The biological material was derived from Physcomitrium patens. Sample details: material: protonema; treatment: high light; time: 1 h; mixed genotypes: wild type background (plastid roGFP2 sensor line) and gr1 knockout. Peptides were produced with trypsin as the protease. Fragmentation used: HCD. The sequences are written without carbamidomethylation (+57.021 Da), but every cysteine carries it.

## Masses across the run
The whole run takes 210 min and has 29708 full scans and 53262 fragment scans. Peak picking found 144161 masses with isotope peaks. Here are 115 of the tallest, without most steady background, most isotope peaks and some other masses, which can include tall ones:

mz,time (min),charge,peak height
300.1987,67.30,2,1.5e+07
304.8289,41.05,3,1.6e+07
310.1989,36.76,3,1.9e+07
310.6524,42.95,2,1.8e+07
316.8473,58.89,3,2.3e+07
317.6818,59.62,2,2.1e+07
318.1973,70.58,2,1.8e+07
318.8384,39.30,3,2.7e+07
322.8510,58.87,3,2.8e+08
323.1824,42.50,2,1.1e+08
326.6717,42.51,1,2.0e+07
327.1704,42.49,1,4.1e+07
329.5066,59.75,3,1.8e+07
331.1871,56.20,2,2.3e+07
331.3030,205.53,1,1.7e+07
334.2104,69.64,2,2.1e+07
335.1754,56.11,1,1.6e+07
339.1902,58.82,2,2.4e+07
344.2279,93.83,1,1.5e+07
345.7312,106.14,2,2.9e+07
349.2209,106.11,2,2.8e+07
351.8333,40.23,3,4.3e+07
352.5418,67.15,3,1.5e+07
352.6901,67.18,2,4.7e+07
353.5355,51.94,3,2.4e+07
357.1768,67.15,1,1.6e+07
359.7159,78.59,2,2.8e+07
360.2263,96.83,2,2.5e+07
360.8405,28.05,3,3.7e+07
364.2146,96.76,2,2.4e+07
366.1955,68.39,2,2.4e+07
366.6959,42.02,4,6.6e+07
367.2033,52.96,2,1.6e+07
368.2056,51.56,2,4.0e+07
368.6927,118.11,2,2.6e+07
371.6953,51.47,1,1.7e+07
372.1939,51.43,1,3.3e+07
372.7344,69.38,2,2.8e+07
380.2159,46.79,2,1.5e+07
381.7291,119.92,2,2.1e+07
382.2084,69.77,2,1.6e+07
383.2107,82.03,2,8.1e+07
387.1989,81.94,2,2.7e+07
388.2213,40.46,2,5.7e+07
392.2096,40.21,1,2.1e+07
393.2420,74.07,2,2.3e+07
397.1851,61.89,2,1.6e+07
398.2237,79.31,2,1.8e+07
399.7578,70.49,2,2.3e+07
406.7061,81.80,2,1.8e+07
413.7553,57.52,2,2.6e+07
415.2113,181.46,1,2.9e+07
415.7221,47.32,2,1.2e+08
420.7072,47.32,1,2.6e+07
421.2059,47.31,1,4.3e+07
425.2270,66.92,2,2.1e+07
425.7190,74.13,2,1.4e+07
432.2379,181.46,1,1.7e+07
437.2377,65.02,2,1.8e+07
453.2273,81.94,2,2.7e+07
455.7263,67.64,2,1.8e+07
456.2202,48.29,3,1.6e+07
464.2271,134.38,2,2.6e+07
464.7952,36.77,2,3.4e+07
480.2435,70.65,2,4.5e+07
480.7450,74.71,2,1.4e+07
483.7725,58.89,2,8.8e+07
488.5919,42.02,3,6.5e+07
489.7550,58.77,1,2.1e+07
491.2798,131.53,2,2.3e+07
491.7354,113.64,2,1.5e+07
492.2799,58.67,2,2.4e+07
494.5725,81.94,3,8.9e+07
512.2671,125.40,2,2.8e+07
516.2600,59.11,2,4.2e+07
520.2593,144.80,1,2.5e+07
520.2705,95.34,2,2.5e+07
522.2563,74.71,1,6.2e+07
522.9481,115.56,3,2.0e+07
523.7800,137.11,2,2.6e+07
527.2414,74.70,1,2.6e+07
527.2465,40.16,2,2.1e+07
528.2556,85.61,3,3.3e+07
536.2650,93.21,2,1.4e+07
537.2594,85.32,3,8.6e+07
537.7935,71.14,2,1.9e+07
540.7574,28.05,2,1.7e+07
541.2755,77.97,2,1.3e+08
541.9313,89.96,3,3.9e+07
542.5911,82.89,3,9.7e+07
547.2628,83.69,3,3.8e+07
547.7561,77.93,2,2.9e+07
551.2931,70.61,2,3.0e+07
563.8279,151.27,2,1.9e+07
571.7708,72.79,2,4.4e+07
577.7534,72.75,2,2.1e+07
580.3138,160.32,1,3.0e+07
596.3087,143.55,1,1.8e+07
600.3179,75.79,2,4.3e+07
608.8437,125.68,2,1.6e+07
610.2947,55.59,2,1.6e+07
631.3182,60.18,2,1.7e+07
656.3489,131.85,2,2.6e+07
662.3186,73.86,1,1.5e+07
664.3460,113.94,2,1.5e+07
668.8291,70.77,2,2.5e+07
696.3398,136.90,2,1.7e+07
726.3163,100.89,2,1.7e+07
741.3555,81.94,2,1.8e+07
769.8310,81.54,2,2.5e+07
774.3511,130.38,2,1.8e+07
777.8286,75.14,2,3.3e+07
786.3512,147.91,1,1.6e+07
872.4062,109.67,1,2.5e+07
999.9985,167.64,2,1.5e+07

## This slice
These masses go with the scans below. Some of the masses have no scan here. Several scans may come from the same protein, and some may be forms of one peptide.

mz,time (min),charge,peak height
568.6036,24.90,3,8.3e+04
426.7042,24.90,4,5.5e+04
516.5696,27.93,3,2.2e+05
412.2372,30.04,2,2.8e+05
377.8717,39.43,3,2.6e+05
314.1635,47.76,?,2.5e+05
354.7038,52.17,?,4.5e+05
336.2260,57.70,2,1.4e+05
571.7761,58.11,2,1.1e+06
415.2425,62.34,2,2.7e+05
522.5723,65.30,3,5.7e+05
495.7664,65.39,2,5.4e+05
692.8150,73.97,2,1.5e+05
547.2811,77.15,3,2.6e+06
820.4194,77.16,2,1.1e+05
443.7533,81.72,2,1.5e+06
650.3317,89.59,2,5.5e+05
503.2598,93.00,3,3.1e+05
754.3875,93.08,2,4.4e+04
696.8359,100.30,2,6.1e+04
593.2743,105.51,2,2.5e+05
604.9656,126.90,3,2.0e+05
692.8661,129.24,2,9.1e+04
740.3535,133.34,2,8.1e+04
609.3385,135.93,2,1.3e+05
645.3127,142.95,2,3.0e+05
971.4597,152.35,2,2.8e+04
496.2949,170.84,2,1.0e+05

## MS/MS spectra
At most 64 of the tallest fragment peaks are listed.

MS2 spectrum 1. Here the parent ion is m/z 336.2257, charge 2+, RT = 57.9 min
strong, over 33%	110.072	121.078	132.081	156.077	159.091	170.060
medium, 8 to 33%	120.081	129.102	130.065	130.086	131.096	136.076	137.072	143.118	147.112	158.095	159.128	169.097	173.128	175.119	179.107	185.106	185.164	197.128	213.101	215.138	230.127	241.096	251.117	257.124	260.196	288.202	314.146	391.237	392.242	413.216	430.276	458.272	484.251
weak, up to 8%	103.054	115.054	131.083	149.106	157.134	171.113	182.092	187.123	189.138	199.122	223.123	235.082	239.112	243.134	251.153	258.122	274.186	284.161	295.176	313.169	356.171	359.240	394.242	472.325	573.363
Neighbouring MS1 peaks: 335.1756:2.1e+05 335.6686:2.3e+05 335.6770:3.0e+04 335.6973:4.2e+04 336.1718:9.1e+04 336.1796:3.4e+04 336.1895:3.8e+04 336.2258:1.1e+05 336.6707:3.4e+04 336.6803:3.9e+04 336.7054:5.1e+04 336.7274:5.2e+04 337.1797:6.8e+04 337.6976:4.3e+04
Ion assignments: no assignments
Rank 1: unassigned

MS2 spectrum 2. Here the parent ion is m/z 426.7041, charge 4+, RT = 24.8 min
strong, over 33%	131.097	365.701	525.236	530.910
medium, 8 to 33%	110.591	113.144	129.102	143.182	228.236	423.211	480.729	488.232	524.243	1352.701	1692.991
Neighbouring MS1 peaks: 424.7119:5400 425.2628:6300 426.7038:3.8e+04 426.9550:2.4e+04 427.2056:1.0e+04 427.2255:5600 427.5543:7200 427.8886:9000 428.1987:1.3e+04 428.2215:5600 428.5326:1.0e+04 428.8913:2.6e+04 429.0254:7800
Ion assignments: 530.910 [y13^3+] | 365.701 [y6^2+] | 524.243 [y9^2+] | 423.211 [y7^2+] | 480.729 [y8^2+]
Rank 1: LEREESDDNSPTRR 0.90
Source protein: Glucose-6-phosphate 1-dehydrogenase (LOC112275726, A9TFZ3)

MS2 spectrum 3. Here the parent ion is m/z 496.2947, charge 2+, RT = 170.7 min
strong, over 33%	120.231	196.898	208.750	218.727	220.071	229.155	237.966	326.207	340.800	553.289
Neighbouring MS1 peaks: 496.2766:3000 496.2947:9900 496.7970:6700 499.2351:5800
Ion assignments: 326.207 [y3] | 229.155 [y2] | 553.289 [b6]
Rank 1: LAVGDPLPPL 0.80 or anything else 0.20
Source protein: thioredoxin-dependent peroxiredoxin (LOC112277170, A0A2K1IDG0), if the peptide is right

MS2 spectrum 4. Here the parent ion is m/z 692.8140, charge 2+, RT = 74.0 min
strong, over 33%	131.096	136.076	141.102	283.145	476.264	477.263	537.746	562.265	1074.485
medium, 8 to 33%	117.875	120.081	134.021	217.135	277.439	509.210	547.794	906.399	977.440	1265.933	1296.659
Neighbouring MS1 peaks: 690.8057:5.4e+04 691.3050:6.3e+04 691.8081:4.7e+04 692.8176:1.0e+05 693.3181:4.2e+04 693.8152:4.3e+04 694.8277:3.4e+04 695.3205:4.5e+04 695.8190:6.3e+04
Ion assignments: 283.145 [a2] | 537.746 [y10^2+] | 136.076 [imm(Y)] | 1074.485 [y10] | 562.265 [y5] | 977.440 [b9] | 120.081 [imm(F)] | 906.399 [y8]
Rank 1: FYPANETPGCTK 0.90
Source protein: thioredoxin-dependent peroxiredoxin (LOC112277170, A0A2K1IDG0)

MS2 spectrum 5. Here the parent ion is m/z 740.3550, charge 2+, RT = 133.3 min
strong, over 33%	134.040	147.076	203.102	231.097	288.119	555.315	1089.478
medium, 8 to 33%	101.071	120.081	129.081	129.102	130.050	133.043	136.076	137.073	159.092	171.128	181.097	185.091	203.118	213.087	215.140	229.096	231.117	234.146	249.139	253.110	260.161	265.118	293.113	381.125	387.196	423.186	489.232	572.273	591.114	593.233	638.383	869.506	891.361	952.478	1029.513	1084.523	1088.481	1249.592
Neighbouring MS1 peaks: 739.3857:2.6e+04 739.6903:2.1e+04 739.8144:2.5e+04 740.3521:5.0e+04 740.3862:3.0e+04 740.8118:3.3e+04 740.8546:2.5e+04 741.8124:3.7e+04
Ion assignments: 555.315 [y5] | 203.102 [a2] | 231.097 [b2] | 147.076 [y1] | 288.119 [b3] | 133.043 [imm(C(cam))] | 136.076 [imm(Y)] | 1029.513 [y8] | 213.087 [b2-H2O] | 101.071 [imm(Q)] | 130.050 [y1-NH3] | 1249.592 [y10] | 381.125 [GYC internal] | 260.161 [y2] | 159.092 [imm(W)]
Rank 1: TEGYCWKPPTLQ 0.99
Source protein: Glucose-6-phosphate 1-dehydrogenase (LOC112275726, A9TFZ3)

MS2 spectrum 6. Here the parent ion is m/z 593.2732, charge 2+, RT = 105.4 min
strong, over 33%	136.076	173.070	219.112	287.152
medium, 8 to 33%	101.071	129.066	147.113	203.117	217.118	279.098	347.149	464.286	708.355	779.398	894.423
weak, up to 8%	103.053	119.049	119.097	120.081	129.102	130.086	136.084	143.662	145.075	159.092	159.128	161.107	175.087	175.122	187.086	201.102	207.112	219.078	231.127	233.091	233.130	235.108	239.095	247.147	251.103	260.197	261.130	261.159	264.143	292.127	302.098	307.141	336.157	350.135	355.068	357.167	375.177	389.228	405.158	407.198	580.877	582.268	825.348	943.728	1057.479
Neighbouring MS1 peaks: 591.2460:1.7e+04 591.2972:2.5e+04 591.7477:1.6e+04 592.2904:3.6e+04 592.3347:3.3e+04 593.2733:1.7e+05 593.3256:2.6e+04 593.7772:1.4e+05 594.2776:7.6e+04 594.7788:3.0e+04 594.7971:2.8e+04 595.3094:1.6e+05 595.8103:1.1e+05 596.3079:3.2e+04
Ion assignments: 136.076 [imm(Y)] | 894.423 [y8] | 779.398 [y7] | 101.071 [a2] | 708.355 [y6] | 129.066 [b2] | 464.286 [y4] | 147.113 [y1] | 120.081 [imm(F)] | 1057.479 [y9] | 260.197 [y2] | 292.127 [b3] | 129.102 [y1-H2O] | 302.098 [DAD internal] | 130.086 [y1-NH3] | 350.135 [AYD internal]
Rank 1: GAYDADEGFIK 0.99
Source protein: Glucose-6-phosphate 1-dehydrogenase (LOC112275726, A9TFZ3)

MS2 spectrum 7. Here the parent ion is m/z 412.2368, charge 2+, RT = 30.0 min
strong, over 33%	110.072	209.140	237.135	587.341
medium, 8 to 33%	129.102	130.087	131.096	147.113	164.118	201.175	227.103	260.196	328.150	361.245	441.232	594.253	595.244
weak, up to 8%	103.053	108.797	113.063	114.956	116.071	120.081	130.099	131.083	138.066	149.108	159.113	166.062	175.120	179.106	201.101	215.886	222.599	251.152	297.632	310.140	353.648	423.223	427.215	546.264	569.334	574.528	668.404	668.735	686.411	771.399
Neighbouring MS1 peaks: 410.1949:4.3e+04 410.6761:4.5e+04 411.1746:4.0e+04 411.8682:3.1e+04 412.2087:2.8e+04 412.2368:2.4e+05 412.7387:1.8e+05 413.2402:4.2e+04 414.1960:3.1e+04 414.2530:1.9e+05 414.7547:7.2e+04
Ion assignments: 209.140 [a2] | 237.135 [b2] | 587.341 [y5] | 110.072 [imm(H)] | 129.102 [y1-H2O] | 147.113 [y1] | 328.150 [PET internal] | 130.087 [y1-NH3] | 227.103 [PE internal] | 361.245 [y3] | 260.196 [y2] | 441.232 [PETL internal] | 686.411 [y6] | 310.140 [PET-H2O internal] | 569.334 [y5-H2O] | 668.404 [y6-H2O] | 546.264 [b5-H2O]
Rank 1: HVPETLK 0.99
Source protein: thioredoxin-dependent peroxiredoxin (LOC112277170, A0A2K1IDG0)

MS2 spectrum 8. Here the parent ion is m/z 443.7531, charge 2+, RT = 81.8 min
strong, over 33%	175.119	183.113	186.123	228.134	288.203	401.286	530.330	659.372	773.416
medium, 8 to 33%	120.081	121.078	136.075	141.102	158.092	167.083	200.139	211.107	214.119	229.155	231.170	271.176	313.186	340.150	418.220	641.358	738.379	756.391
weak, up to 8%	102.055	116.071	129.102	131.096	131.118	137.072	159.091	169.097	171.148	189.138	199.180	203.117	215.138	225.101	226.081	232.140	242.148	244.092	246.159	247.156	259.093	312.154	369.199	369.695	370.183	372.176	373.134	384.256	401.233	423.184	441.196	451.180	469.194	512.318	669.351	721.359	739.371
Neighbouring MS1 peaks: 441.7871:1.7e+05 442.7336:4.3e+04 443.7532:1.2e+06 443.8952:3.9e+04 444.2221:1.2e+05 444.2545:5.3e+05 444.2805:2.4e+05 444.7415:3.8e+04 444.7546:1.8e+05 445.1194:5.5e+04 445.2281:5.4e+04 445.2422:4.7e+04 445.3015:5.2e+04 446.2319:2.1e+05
Ion assignments: 659.372 [y5] | 773.416 [y6] | 175.119 [y1] | 401.286 [y3] | 530.330 [y4] | 228.134 [b2] | 288.203 [y2] | 756.391 [y6-NH3] | 211.107 [b2-NH3] | 200.139 [a2] | 340.150 [b3-NH3] | 271.176 [y2-NH3] | 641.358 [y5-H2O] | 158.092 [y1-NH3] | 244.092 [NE internal] | 373.134 [NEE internal] | 102.055 [imm(E)] | 469.194 [b4-NH3] | 512.318 [y4-H2O] | 226.081 [NE-H2O internal] | 384.256 [y3-NH3] | 372.176 [EEI internal] | 259.093 [EE internal]
Rank 1: LNEEILR 0.99
Source protein: Glucose-6-phosphate 1-dehydrogenase (LOC112275726, A9TFZ3)

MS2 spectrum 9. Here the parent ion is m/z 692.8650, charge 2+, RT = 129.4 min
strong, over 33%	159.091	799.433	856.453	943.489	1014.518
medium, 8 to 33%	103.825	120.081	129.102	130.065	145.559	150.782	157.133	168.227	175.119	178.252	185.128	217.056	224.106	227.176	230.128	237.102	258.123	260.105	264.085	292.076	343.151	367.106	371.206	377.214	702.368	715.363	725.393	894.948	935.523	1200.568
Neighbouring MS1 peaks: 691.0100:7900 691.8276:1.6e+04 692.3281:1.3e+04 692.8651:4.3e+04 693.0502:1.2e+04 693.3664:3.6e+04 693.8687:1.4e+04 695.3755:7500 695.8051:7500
Ion assignments: 159.091 [imm(W)] | 943.489 [y9] | 799.433 [y7] | 856.453 [y8] | 1014.518 [y10] | 157.133 [a2] | 371.206 [b3] | 377.214 [y3] | 185.128 [b2] | 258.123 [WA internal] | 702.368 [y6] | 175.119 [y1] | 230.128 [WA-CO internal]
Rank 1: AIWASGPPIDTTR 0.99
Source protein: Pyrrolo-quinoline quinone repeat domain-containing protein (LOC112294812, A0A2K1J2R4)

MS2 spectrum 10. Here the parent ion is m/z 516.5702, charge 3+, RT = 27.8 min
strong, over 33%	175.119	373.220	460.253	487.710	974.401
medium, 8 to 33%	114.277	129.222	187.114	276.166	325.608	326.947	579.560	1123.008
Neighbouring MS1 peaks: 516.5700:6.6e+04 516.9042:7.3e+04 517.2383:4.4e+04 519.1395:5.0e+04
Ion assignments: 373.220 [y3] | 974.401 [b8] | 460.253 [y4] | 487.710 [b8^2+] | 175.119 [y1] | 276.166 [y2] | 187.114 [y3^2+]
Rank 1: LEREESDDNSPTR 0.90
Source protein: Glucose-6-phosphate 1-dehydrogenase (LOC112275726, A9TFZ3)

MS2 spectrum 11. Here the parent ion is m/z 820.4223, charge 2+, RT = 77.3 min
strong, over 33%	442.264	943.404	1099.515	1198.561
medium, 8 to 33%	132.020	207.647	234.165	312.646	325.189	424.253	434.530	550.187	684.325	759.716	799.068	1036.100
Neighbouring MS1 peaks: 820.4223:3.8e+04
Ion assignments: 1198.561 [y12] | 943.404 [y9] | 442.264 [b5] | 325.189 [b4-H2O] | 684.325 [y6] | 424.253 [b5-H2O]
Rank 1: LGATVVGVSGDSPESHK 0.90
Source protein: thioredoxin-dependent peroxiredoxin (LOC112277170, A0A2K1IDG0)

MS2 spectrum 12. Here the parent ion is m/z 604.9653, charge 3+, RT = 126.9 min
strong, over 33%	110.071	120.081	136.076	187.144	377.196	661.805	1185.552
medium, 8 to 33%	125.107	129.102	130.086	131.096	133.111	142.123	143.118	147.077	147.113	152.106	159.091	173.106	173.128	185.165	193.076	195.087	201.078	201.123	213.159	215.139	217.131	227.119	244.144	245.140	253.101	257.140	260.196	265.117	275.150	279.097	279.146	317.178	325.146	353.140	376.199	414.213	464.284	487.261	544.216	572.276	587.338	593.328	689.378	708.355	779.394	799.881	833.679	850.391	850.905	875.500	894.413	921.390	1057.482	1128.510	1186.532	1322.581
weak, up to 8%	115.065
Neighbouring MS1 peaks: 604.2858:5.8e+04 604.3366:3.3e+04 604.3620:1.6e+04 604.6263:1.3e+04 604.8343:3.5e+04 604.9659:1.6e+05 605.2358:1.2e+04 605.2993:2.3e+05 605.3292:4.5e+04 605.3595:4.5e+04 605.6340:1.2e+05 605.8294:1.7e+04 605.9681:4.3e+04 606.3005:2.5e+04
Relative to scan 6, this peptide measures about 627.34 Da heavier. Shared peaks include that scan's y1, y2, y4, y6, y7, y8 and y9.
Ion assignments: 136.076 [imm(Y)] | 661.805 [y12^2+] | 110.071 [imm(H)] | 187.144 [a2] | 1185.552 [y11] | 120.081 [imm(F)] | 593.328 [y5] | 265.117 [TY internal] | 215.139 [b2] | 260.196 [y2] | 850.391 [y15^2+] | 1057.482 [y9] | 1128.510 [y10] | 147.113 [y1] | 464.284 [y4] | 130.086 [y1-NH3] | 414.213 [YIH internal] | 779.394 [y7] | 799.881 [y14^2+] | 279.097 [YD internal] | 894.413 [y8] | 1322.581 [y12] | 129.102 [y1-H2O] | 195.087 [HG internal] | 708.355 [y6]
Rank 1: ITYIHGAYDADEGFIK 0.99
Source protein: Glucose-6-phosphate 1-dehydrogenase (LOC112275726, A9TFZ3)

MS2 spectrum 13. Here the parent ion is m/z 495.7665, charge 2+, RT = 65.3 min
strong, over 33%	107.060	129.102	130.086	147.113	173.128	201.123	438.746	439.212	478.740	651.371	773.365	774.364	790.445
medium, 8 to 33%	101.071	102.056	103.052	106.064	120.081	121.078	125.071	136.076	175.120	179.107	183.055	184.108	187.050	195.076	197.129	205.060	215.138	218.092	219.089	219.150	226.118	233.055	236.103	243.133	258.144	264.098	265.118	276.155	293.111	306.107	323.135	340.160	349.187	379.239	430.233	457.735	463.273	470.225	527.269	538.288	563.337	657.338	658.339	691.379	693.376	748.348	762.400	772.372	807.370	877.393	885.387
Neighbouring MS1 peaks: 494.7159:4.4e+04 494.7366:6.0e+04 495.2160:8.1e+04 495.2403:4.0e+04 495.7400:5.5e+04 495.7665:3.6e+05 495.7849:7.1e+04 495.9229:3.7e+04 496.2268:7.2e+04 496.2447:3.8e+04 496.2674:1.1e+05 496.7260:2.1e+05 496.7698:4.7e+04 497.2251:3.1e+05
Ion assignments: 438.746 [y7^2+] | 147.113 [y1] | 651.371 [y5] | 129.102 [y1-H2O] | 130.086 [y1-NH3] | 136.076 [imm(Y)] | 101.071 [imm(Q)] | 538.288 [y4] | 258.144 [y2-H2O] | 195.076 [b2-NH3] | 762.400 [y6-NH3] | 276.155 [y2] | 184.108 [a2] | 323.135 [b3-NH3] | 102.056 [imm(E)] | 430.233 [y7-NH3^2+] | 340.160 [b3]
Rank 1: NPQLVYEK 0.99
Source protein: S1 motif domain-containing protein (LOC112287674, A0A2K1K004)

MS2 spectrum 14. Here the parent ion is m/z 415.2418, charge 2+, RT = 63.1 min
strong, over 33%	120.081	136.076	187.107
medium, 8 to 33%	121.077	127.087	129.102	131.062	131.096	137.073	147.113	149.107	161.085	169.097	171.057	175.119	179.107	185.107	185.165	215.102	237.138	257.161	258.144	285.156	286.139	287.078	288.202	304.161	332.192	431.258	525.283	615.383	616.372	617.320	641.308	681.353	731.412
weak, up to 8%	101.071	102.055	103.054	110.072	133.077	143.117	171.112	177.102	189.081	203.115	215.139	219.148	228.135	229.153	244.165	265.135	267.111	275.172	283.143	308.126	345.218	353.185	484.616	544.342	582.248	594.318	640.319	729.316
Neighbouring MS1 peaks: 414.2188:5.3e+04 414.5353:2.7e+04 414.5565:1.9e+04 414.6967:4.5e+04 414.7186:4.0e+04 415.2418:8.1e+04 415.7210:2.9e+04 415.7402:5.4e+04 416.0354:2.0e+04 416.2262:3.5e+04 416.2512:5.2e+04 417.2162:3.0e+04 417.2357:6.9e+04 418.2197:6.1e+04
Ion assignments: 187.107 [a2] | 129.102 [y1-H2O] | 615.383 [y6] | 215.102 [b2] | 332.192 [y3] | 431.258 [y4] | 258.144 [a3] | 147.113 [y1] | 257.161 [y2-H2O] | 285.156 [VGQ internal] | 286.139 [b3] | 544.342 [y5] | 101.071 [imm(Q)] | 275.172 [y2]
Rank 1: DVAIVGQK 0.99
Source protein: Pyrrolo-quinoline quinone repeat domain-containing protein (LOC112294812, A0A2K1J2R4)

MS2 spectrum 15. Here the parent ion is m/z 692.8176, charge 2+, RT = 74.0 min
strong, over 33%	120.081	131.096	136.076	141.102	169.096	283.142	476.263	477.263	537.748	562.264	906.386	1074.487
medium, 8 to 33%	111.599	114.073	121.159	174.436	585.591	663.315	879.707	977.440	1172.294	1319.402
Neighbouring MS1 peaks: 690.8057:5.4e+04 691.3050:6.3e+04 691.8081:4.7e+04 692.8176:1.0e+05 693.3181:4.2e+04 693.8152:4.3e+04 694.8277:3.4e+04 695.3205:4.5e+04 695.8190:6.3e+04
Same precursor as scan 4 and at about the same time. Recurring here: that scan's b9, y5, y8, y10 and y10^2+.
Ion assignments: 537.748 [y10^2+] | 1074.487 [y10] | 562.264 [y5] | 283.142 [a2] | 136.076 [imm(Y)] | 120.081 [imm(F)] | 169.096 [PA internal] | 141.102 [PA-CO internal] | 906.386 [y8] | 977.440 [b9] | 663.315 [y6]
Rank 1: FYPANETPGCTK 0.90
Source protein: thioredoxin-dependent peroxiredoxin (LOC112277170, A0A2K1IDG0)

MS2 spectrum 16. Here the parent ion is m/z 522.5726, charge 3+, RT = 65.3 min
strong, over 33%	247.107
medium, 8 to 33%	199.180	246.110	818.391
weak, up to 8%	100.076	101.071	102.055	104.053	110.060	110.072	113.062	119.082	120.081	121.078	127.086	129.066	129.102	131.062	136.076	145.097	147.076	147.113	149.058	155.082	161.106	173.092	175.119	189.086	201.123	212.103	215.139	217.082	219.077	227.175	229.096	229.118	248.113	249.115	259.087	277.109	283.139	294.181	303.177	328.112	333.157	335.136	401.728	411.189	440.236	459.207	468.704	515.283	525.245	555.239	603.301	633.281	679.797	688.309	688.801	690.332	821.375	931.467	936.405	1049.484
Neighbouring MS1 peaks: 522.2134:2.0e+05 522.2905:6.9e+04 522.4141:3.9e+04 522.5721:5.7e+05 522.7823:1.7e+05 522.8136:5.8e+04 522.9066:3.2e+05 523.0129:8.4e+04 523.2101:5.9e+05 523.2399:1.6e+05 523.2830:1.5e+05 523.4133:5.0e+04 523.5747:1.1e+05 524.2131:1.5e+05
Ion assignments: 145.097 [a2] | 690.332 [y5] | 101.071 [imm(Q)] | 936.405 [y7] | 440.236 [y3] | 821.375 [y6] | 688.801 [y11-NH3^2+] | 525.245 [y8^2+] | 411.189 [y6^2+] | 303.177 [y2] | 633.281 [y10^2+] | 173.092 [b2] | 1049.484 [y8] | 175.119 [y1] | 155.082 [b2-H2O] | 102.055 [imm(E)] | 136.076 [imm(Y)] | 468.704 [y7^2+] | 603.301 [y4] | 688.309 [y11-H2O^2+] | 110.072 [imm(H)] | 283.139 [b3-H2O] | 104.053 [imm(M)]
Rank 1: ATQSELDMSYHQR 0.99
Source protein: Glucose-6-phosphate 1-dehydrogenase (LOC112275726, A9TFZ3)

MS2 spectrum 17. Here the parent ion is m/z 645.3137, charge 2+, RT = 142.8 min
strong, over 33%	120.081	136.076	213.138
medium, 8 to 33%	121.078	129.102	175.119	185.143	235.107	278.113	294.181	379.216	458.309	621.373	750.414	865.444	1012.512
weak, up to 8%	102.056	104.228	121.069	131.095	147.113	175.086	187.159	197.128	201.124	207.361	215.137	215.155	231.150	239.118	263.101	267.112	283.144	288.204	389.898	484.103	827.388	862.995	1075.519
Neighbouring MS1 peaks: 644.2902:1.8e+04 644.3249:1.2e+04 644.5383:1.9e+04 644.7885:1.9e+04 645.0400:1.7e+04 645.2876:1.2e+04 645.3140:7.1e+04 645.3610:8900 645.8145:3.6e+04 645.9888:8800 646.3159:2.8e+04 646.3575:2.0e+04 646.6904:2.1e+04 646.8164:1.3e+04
Ion assignments: 136.076 [imm(Y)] | 120.081 [imm(F)] | 865.444 [y7] | 1012.512 [y8] | 235.107 [FD-CO internal] | 621.373 [y5] | 750.414 [y6] | 278.113 [b3] | 175.119 [y1] | 458.309 [y4] | 288.204 [y2] | 263.101 [FD internal] | 102.056 [imm(E)]
Rank 1: GGYFDEYGIIR 0.99
Source protein: Glucose-6-phosphate 1-dehydrogenase (LOC112275726, A9TFZ3)

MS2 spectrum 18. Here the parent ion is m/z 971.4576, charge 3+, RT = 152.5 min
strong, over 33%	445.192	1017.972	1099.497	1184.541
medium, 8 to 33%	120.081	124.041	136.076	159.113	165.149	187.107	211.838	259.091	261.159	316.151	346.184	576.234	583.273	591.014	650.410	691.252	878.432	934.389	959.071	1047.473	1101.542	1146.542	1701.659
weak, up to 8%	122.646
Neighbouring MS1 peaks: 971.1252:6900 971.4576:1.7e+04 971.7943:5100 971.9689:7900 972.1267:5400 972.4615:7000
Ion assignments: 1017.972 [y18^2+] | 1099.497 [y19^2+] | 445.192 [b4] | 1184.541 [y21^2+] | 187.107 [b2] | 159.113 [a2] | 259.091 [EE internal] | 1146.542 [y10] | 1047.473 [y9] | 346.184 [y3] | 136.076 [imm(Y)] | 316.151 [b3] | 934.389 [y8] | 120.081 [imm(F)] | 583.273 [b6-H2O] | 576.234 [y5] | 691.252 [y6]
Rank 1: SVEEVGLYPGTEEEFVVIKDDDDNGR at M+1 0.90
Source protein: S1 motif domain-containing protein (LOC112287674, A0A2K1K004)

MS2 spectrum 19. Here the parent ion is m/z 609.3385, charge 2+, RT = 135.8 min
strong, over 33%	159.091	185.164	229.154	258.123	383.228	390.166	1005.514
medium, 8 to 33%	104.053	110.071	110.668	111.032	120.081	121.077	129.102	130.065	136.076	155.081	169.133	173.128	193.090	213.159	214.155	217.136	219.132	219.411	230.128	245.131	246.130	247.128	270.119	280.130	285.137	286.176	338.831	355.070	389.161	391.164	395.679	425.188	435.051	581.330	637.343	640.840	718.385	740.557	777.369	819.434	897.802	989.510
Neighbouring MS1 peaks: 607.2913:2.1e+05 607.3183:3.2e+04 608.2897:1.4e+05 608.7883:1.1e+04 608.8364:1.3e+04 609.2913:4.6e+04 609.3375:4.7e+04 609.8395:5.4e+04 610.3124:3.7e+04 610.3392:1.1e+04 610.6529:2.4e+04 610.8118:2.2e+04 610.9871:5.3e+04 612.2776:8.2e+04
Ion assignments: 229.154 [y2] | 185.164 [a2] | 159.091 [imm(W)] | 383.228 [y4] | 1005.514 [y9] | 110.071 [imm(H)] | 989.510 [b9] | 286.176 [y3] | 581.330 [y6] | 155.081 [PG internal] | 819.434 [y8] | 213.159 [b2] | 718.385 [y7] | 637.343 [b5]
Rank 1: VLWTHPTPGPL 0.99
Source protein: Pyrrolo-quinoline quinone repeat domain-containing protein (LOC112294812, A0A2K1J2R4)

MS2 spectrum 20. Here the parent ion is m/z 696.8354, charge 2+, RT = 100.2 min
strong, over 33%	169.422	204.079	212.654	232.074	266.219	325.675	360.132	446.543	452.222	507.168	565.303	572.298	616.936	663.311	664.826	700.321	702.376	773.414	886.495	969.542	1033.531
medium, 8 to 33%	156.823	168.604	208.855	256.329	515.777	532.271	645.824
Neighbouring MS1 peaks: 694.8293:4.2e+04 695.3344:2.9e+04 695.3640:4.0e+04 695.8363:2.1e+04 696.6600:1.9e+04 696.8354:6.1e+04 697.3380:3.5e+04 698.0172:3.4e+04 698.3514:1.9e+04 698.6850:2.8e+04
Ion assignments: 886.495 [y8] | 204.079 [a2] | 360.132 [b3] | 773.414 [y7] | 572.298 [y10-H2O^2+] | 232.074 [b2] | 507.168 [b4] | 702.376 [y6] | 1033.531 [y9]
Rank 1: CAQM[Oxidation]LADDVVVR 0.90
Source protein: S1 motif domain-containing protein (LOC112287674, A0A2K1K004)

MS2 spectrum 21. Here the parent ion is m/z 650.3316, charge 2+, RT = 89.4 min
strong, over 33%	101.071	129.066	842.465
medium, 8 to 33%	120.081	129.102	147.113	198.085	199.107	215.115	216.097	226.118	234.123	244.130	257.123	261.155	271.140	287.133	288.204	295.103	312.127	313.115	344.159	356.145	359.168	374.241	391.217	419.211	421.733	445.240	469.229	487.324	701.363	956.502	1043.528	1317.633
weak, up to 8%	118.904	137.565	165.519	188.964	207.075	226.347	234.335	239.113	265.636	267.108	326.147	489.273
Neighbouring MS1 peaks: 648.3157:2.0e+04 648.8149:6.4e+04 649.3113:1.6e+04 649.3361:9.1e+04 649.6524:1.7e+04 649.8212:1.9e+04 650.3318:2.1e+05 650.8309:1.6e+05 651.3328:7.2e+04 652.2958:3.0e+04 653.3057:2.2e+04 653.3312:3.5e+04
Ion assignments: 842.465 [y7] | 101.071 [a2] | 129.066 [b2] | 1043.528 [y9] | 374.241 [y3] | 421.733 [y7^2+] | 356.145 [PEE internal] | 469.229 [PEEL internal] | 257.123 [b3] | 147.113 [y1] | 956.502 [y8] | 261.155 [y2] | 129.102 [y1-H2O] | 198.085 [QS-H2O internal] | 487.324 [y4] | 344.159 [b4] | 216.097 [QS internal] | 287.133 [AQS internal] | 244.130 [y2-NH3] | 326.147 [b4-H2O] | 239.113 [b3-H2O]
Rank 1: GAQSNPEELLNK 0.99
Source protein: S1 motif domain-containing protein (LOC112287674, A0A2K1K004)

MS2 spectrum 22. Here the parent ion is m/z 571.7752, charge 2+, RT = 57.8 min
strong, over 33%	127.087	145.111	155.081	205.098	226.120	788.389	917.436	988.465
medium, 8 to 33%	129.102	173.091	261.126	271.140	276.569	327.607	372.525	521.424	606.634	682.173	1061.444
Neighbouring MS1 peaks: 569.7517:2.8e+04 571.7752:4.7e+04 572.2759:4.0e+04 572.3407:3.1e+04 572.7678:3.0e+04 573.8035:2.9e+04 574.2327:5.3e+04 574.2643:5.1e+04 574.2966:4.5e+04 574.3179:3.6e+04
Ion assignments: 155.081 [b2] | 127.087 [a2] | 788.389 [y7] | 226.120 [b3] | 988.465 [y9] | 917.436 [y8]
Rank 1: GPAEADELNAR 0.90
Source protein: Glucose-6-phosphate 1-dehydrogenase (LOC112275726, A9TFZ3)

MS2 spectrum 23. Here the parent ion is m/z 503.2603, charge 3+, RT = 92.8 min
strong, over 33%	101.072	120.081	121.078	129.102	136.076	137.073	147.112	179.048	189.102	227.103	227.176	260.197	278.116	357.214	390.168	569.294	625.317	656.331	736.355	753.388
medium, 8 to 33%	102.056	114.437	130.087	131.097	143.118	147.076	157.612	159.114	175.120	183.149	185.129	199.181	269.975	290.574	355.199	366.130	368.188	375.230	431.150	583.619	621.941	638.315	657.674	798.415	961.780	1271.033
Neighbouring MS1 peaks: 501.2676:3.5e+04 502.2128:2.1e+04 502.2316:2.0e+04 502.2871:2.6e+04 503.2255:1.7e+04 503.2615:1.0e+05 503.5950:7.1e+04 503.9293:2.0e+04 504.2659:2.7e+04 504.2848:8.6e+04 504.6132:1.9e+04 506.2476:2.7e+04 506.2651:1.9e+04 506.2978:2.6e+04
Ion assignments: 656.331 [b6] | 136.076 [imm(Y)] | 625.317 [y5] | 260.197 [y2] | 129.102 [y1-H2O] | 736.355 [y6-NH3] | 753.388 [y6] | 357.214 [b3] | 569.294 [b5] | 147.112 [y1] | 101.072 [imm(Q)] | 368.188 [y6-H2O^2+] | 638.315 [b6-H2O] | 366.130 [SYD internal] | 375.230 [y3] | 130.087 [y1-NH3]
Rank 1: KIDPDSVQSYDLK 0.99
Source protein: Pyrrolo-quinoline quinone repeat domain-containing protein (LOC112294812, A0A2K1J2R4)

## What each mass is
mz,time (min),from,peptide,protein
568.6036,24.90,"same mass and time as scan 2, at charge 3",LEREESDDNSPTRR,Glucose-6-phosphate 1-dehydrogenase (A9TFZ3)
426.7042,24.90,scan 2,LEREESDDNSPTRR,Glucose-6-phosphate 1-dehydrogenase (A9TFZ3)
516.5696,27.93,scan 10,LEREESDDNSPTR,Glucose-6-phosphate 1-dehydrogenase (A9TFZ3)
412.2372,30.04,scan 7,HVPETLK,thioredoxin-dependent peroxiredoxin (A0A2K1IDG0)
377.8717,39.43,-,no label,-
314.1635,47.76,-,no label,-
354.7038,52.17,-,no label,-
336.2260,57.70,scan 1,no label,-
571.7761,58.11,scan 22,GPAEADELNAR,Glucose-6-phosphate 1-dehydrogenase (A9TFZ3)
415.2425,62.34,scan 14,DVAIVGQK,Pyrrolo-quinoline quinone repeat domain-containing protein (A0A2K1J2R4)
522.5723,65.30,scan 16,ATQSELDMSYHQR,Glucose-6-phosphate 1-dehydrogenase (A9TFZ3)
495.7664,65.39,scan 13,NPQLVYEK,S1 motif domain-containing protein (A0A2K1K004)
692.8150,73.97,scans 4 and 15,FYPANETPGCTK,thioredoxin-dependent peroxiredoxin (A0A2K1IDG0)
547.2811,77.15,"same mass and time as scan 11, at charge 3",LGATVVGVSGDSPESHK,thioredoxin-dependent peroxiredoxin (A0A2K1IDG0)
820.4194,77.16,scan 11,LGATVVGVSGDSPESHK,thioredoxin-dependent peroxiredoxin (A0A2K1IDG0)
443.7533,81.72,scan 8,LNEEILR,Glucose-6-phosphate 1-dehydrogenase (A9TFZ3)
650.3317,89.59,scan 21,GAQSNPEELLNK,S1 motif domain-containing protein (A0A2K1K004)
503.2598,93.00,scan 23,KIDPDSVQSYDLK,Pyrrolo-quinoline quinone repeat domain-containing protein (A0A2K1J2R4)
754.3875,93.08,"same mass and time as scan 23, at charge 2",KIDPDSVQSYDLK,Pyrrolo-quinoline quinone repeat domain-containing protein (A0A2K1J2R4)
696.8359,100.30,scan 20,CAQM[Oxidation]LADDVVVR,S1 motif domain-containing protein (A0A2K1K004)
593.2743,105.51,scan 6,GAYDADEGFIK,Glucose-6-phosphate 1-dehydrogenase (A9TFZ3)
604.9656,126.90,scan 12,ITYIHGAYDADEGFIK,Glucose-6-phosphate 1-dehydrogenase (A9TFZ3)
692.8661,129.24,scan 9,AIWASGPPIDTTR,Pyrrolo-quinoline quinone repeat domain-containing protein (A0A2K1J2R4)
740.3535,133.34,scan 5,TEGYCWKPPTLQ,Glucose-6-phosphate 1-dehydrogenase (A9TFZ3)
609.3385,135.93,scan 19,VLWTHPTPGPL,Pyrrolo-quinoline quinone repeat domain-containing protein (A0A2K1J2R4)
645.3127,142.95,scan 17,GGYFDEYGIIR,Glucose-6-phosphate 1-dehydrogenase (A9TFZ3)
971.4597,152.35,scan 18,SVEEVGLYPGTEEEFVVIKDDDDNGR at M+1,S1 motif domain-containing protein (A0A2K1K004)
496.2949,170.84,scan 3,LAVGDPLPPL (uncertain),"thioredoxin-dependent peroxiredoxin (A0A2K1IDG0), if the peptide is right"

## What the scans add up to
- Scans 2, 5, 6, 8, 10, 12, 16, 17 and 22: 9 peptides of Glucose-6-phosphate 1-dehydrogenase (LOC112275726, A9TFZ3). These scans cover residues 122-158, 269-279, 427-439, 500-510 and 516-527 of its 532 residues.
- Scans 4, 7, 11 and 15: 3 peptides of thioredoxin-dependent peroxiredoxin (LOC112277170, A0A2K1IDG0). These scans cover residues 106-117, 132-148 and 209-215 of its 219 residues. Scan 3 may belong here too.
- Scans 9, 14, 19 and 23: 4 peptides of Pyrrolo-quinoline quinone repeat domain-containing protein (LOC112294812, A0A2K1J2R4). These scans cover residues 66-78, 258-270, 380-387 and 512-522 of its 566 residues.
- Scans 13, 18, 20 and 21: 4 peptides of S1 motif domain-containing protein (LOC112287674, A0A2K1K004). These scans cover residues 139-164, 181-192, 223-234 and 349-356 of its 414 residues.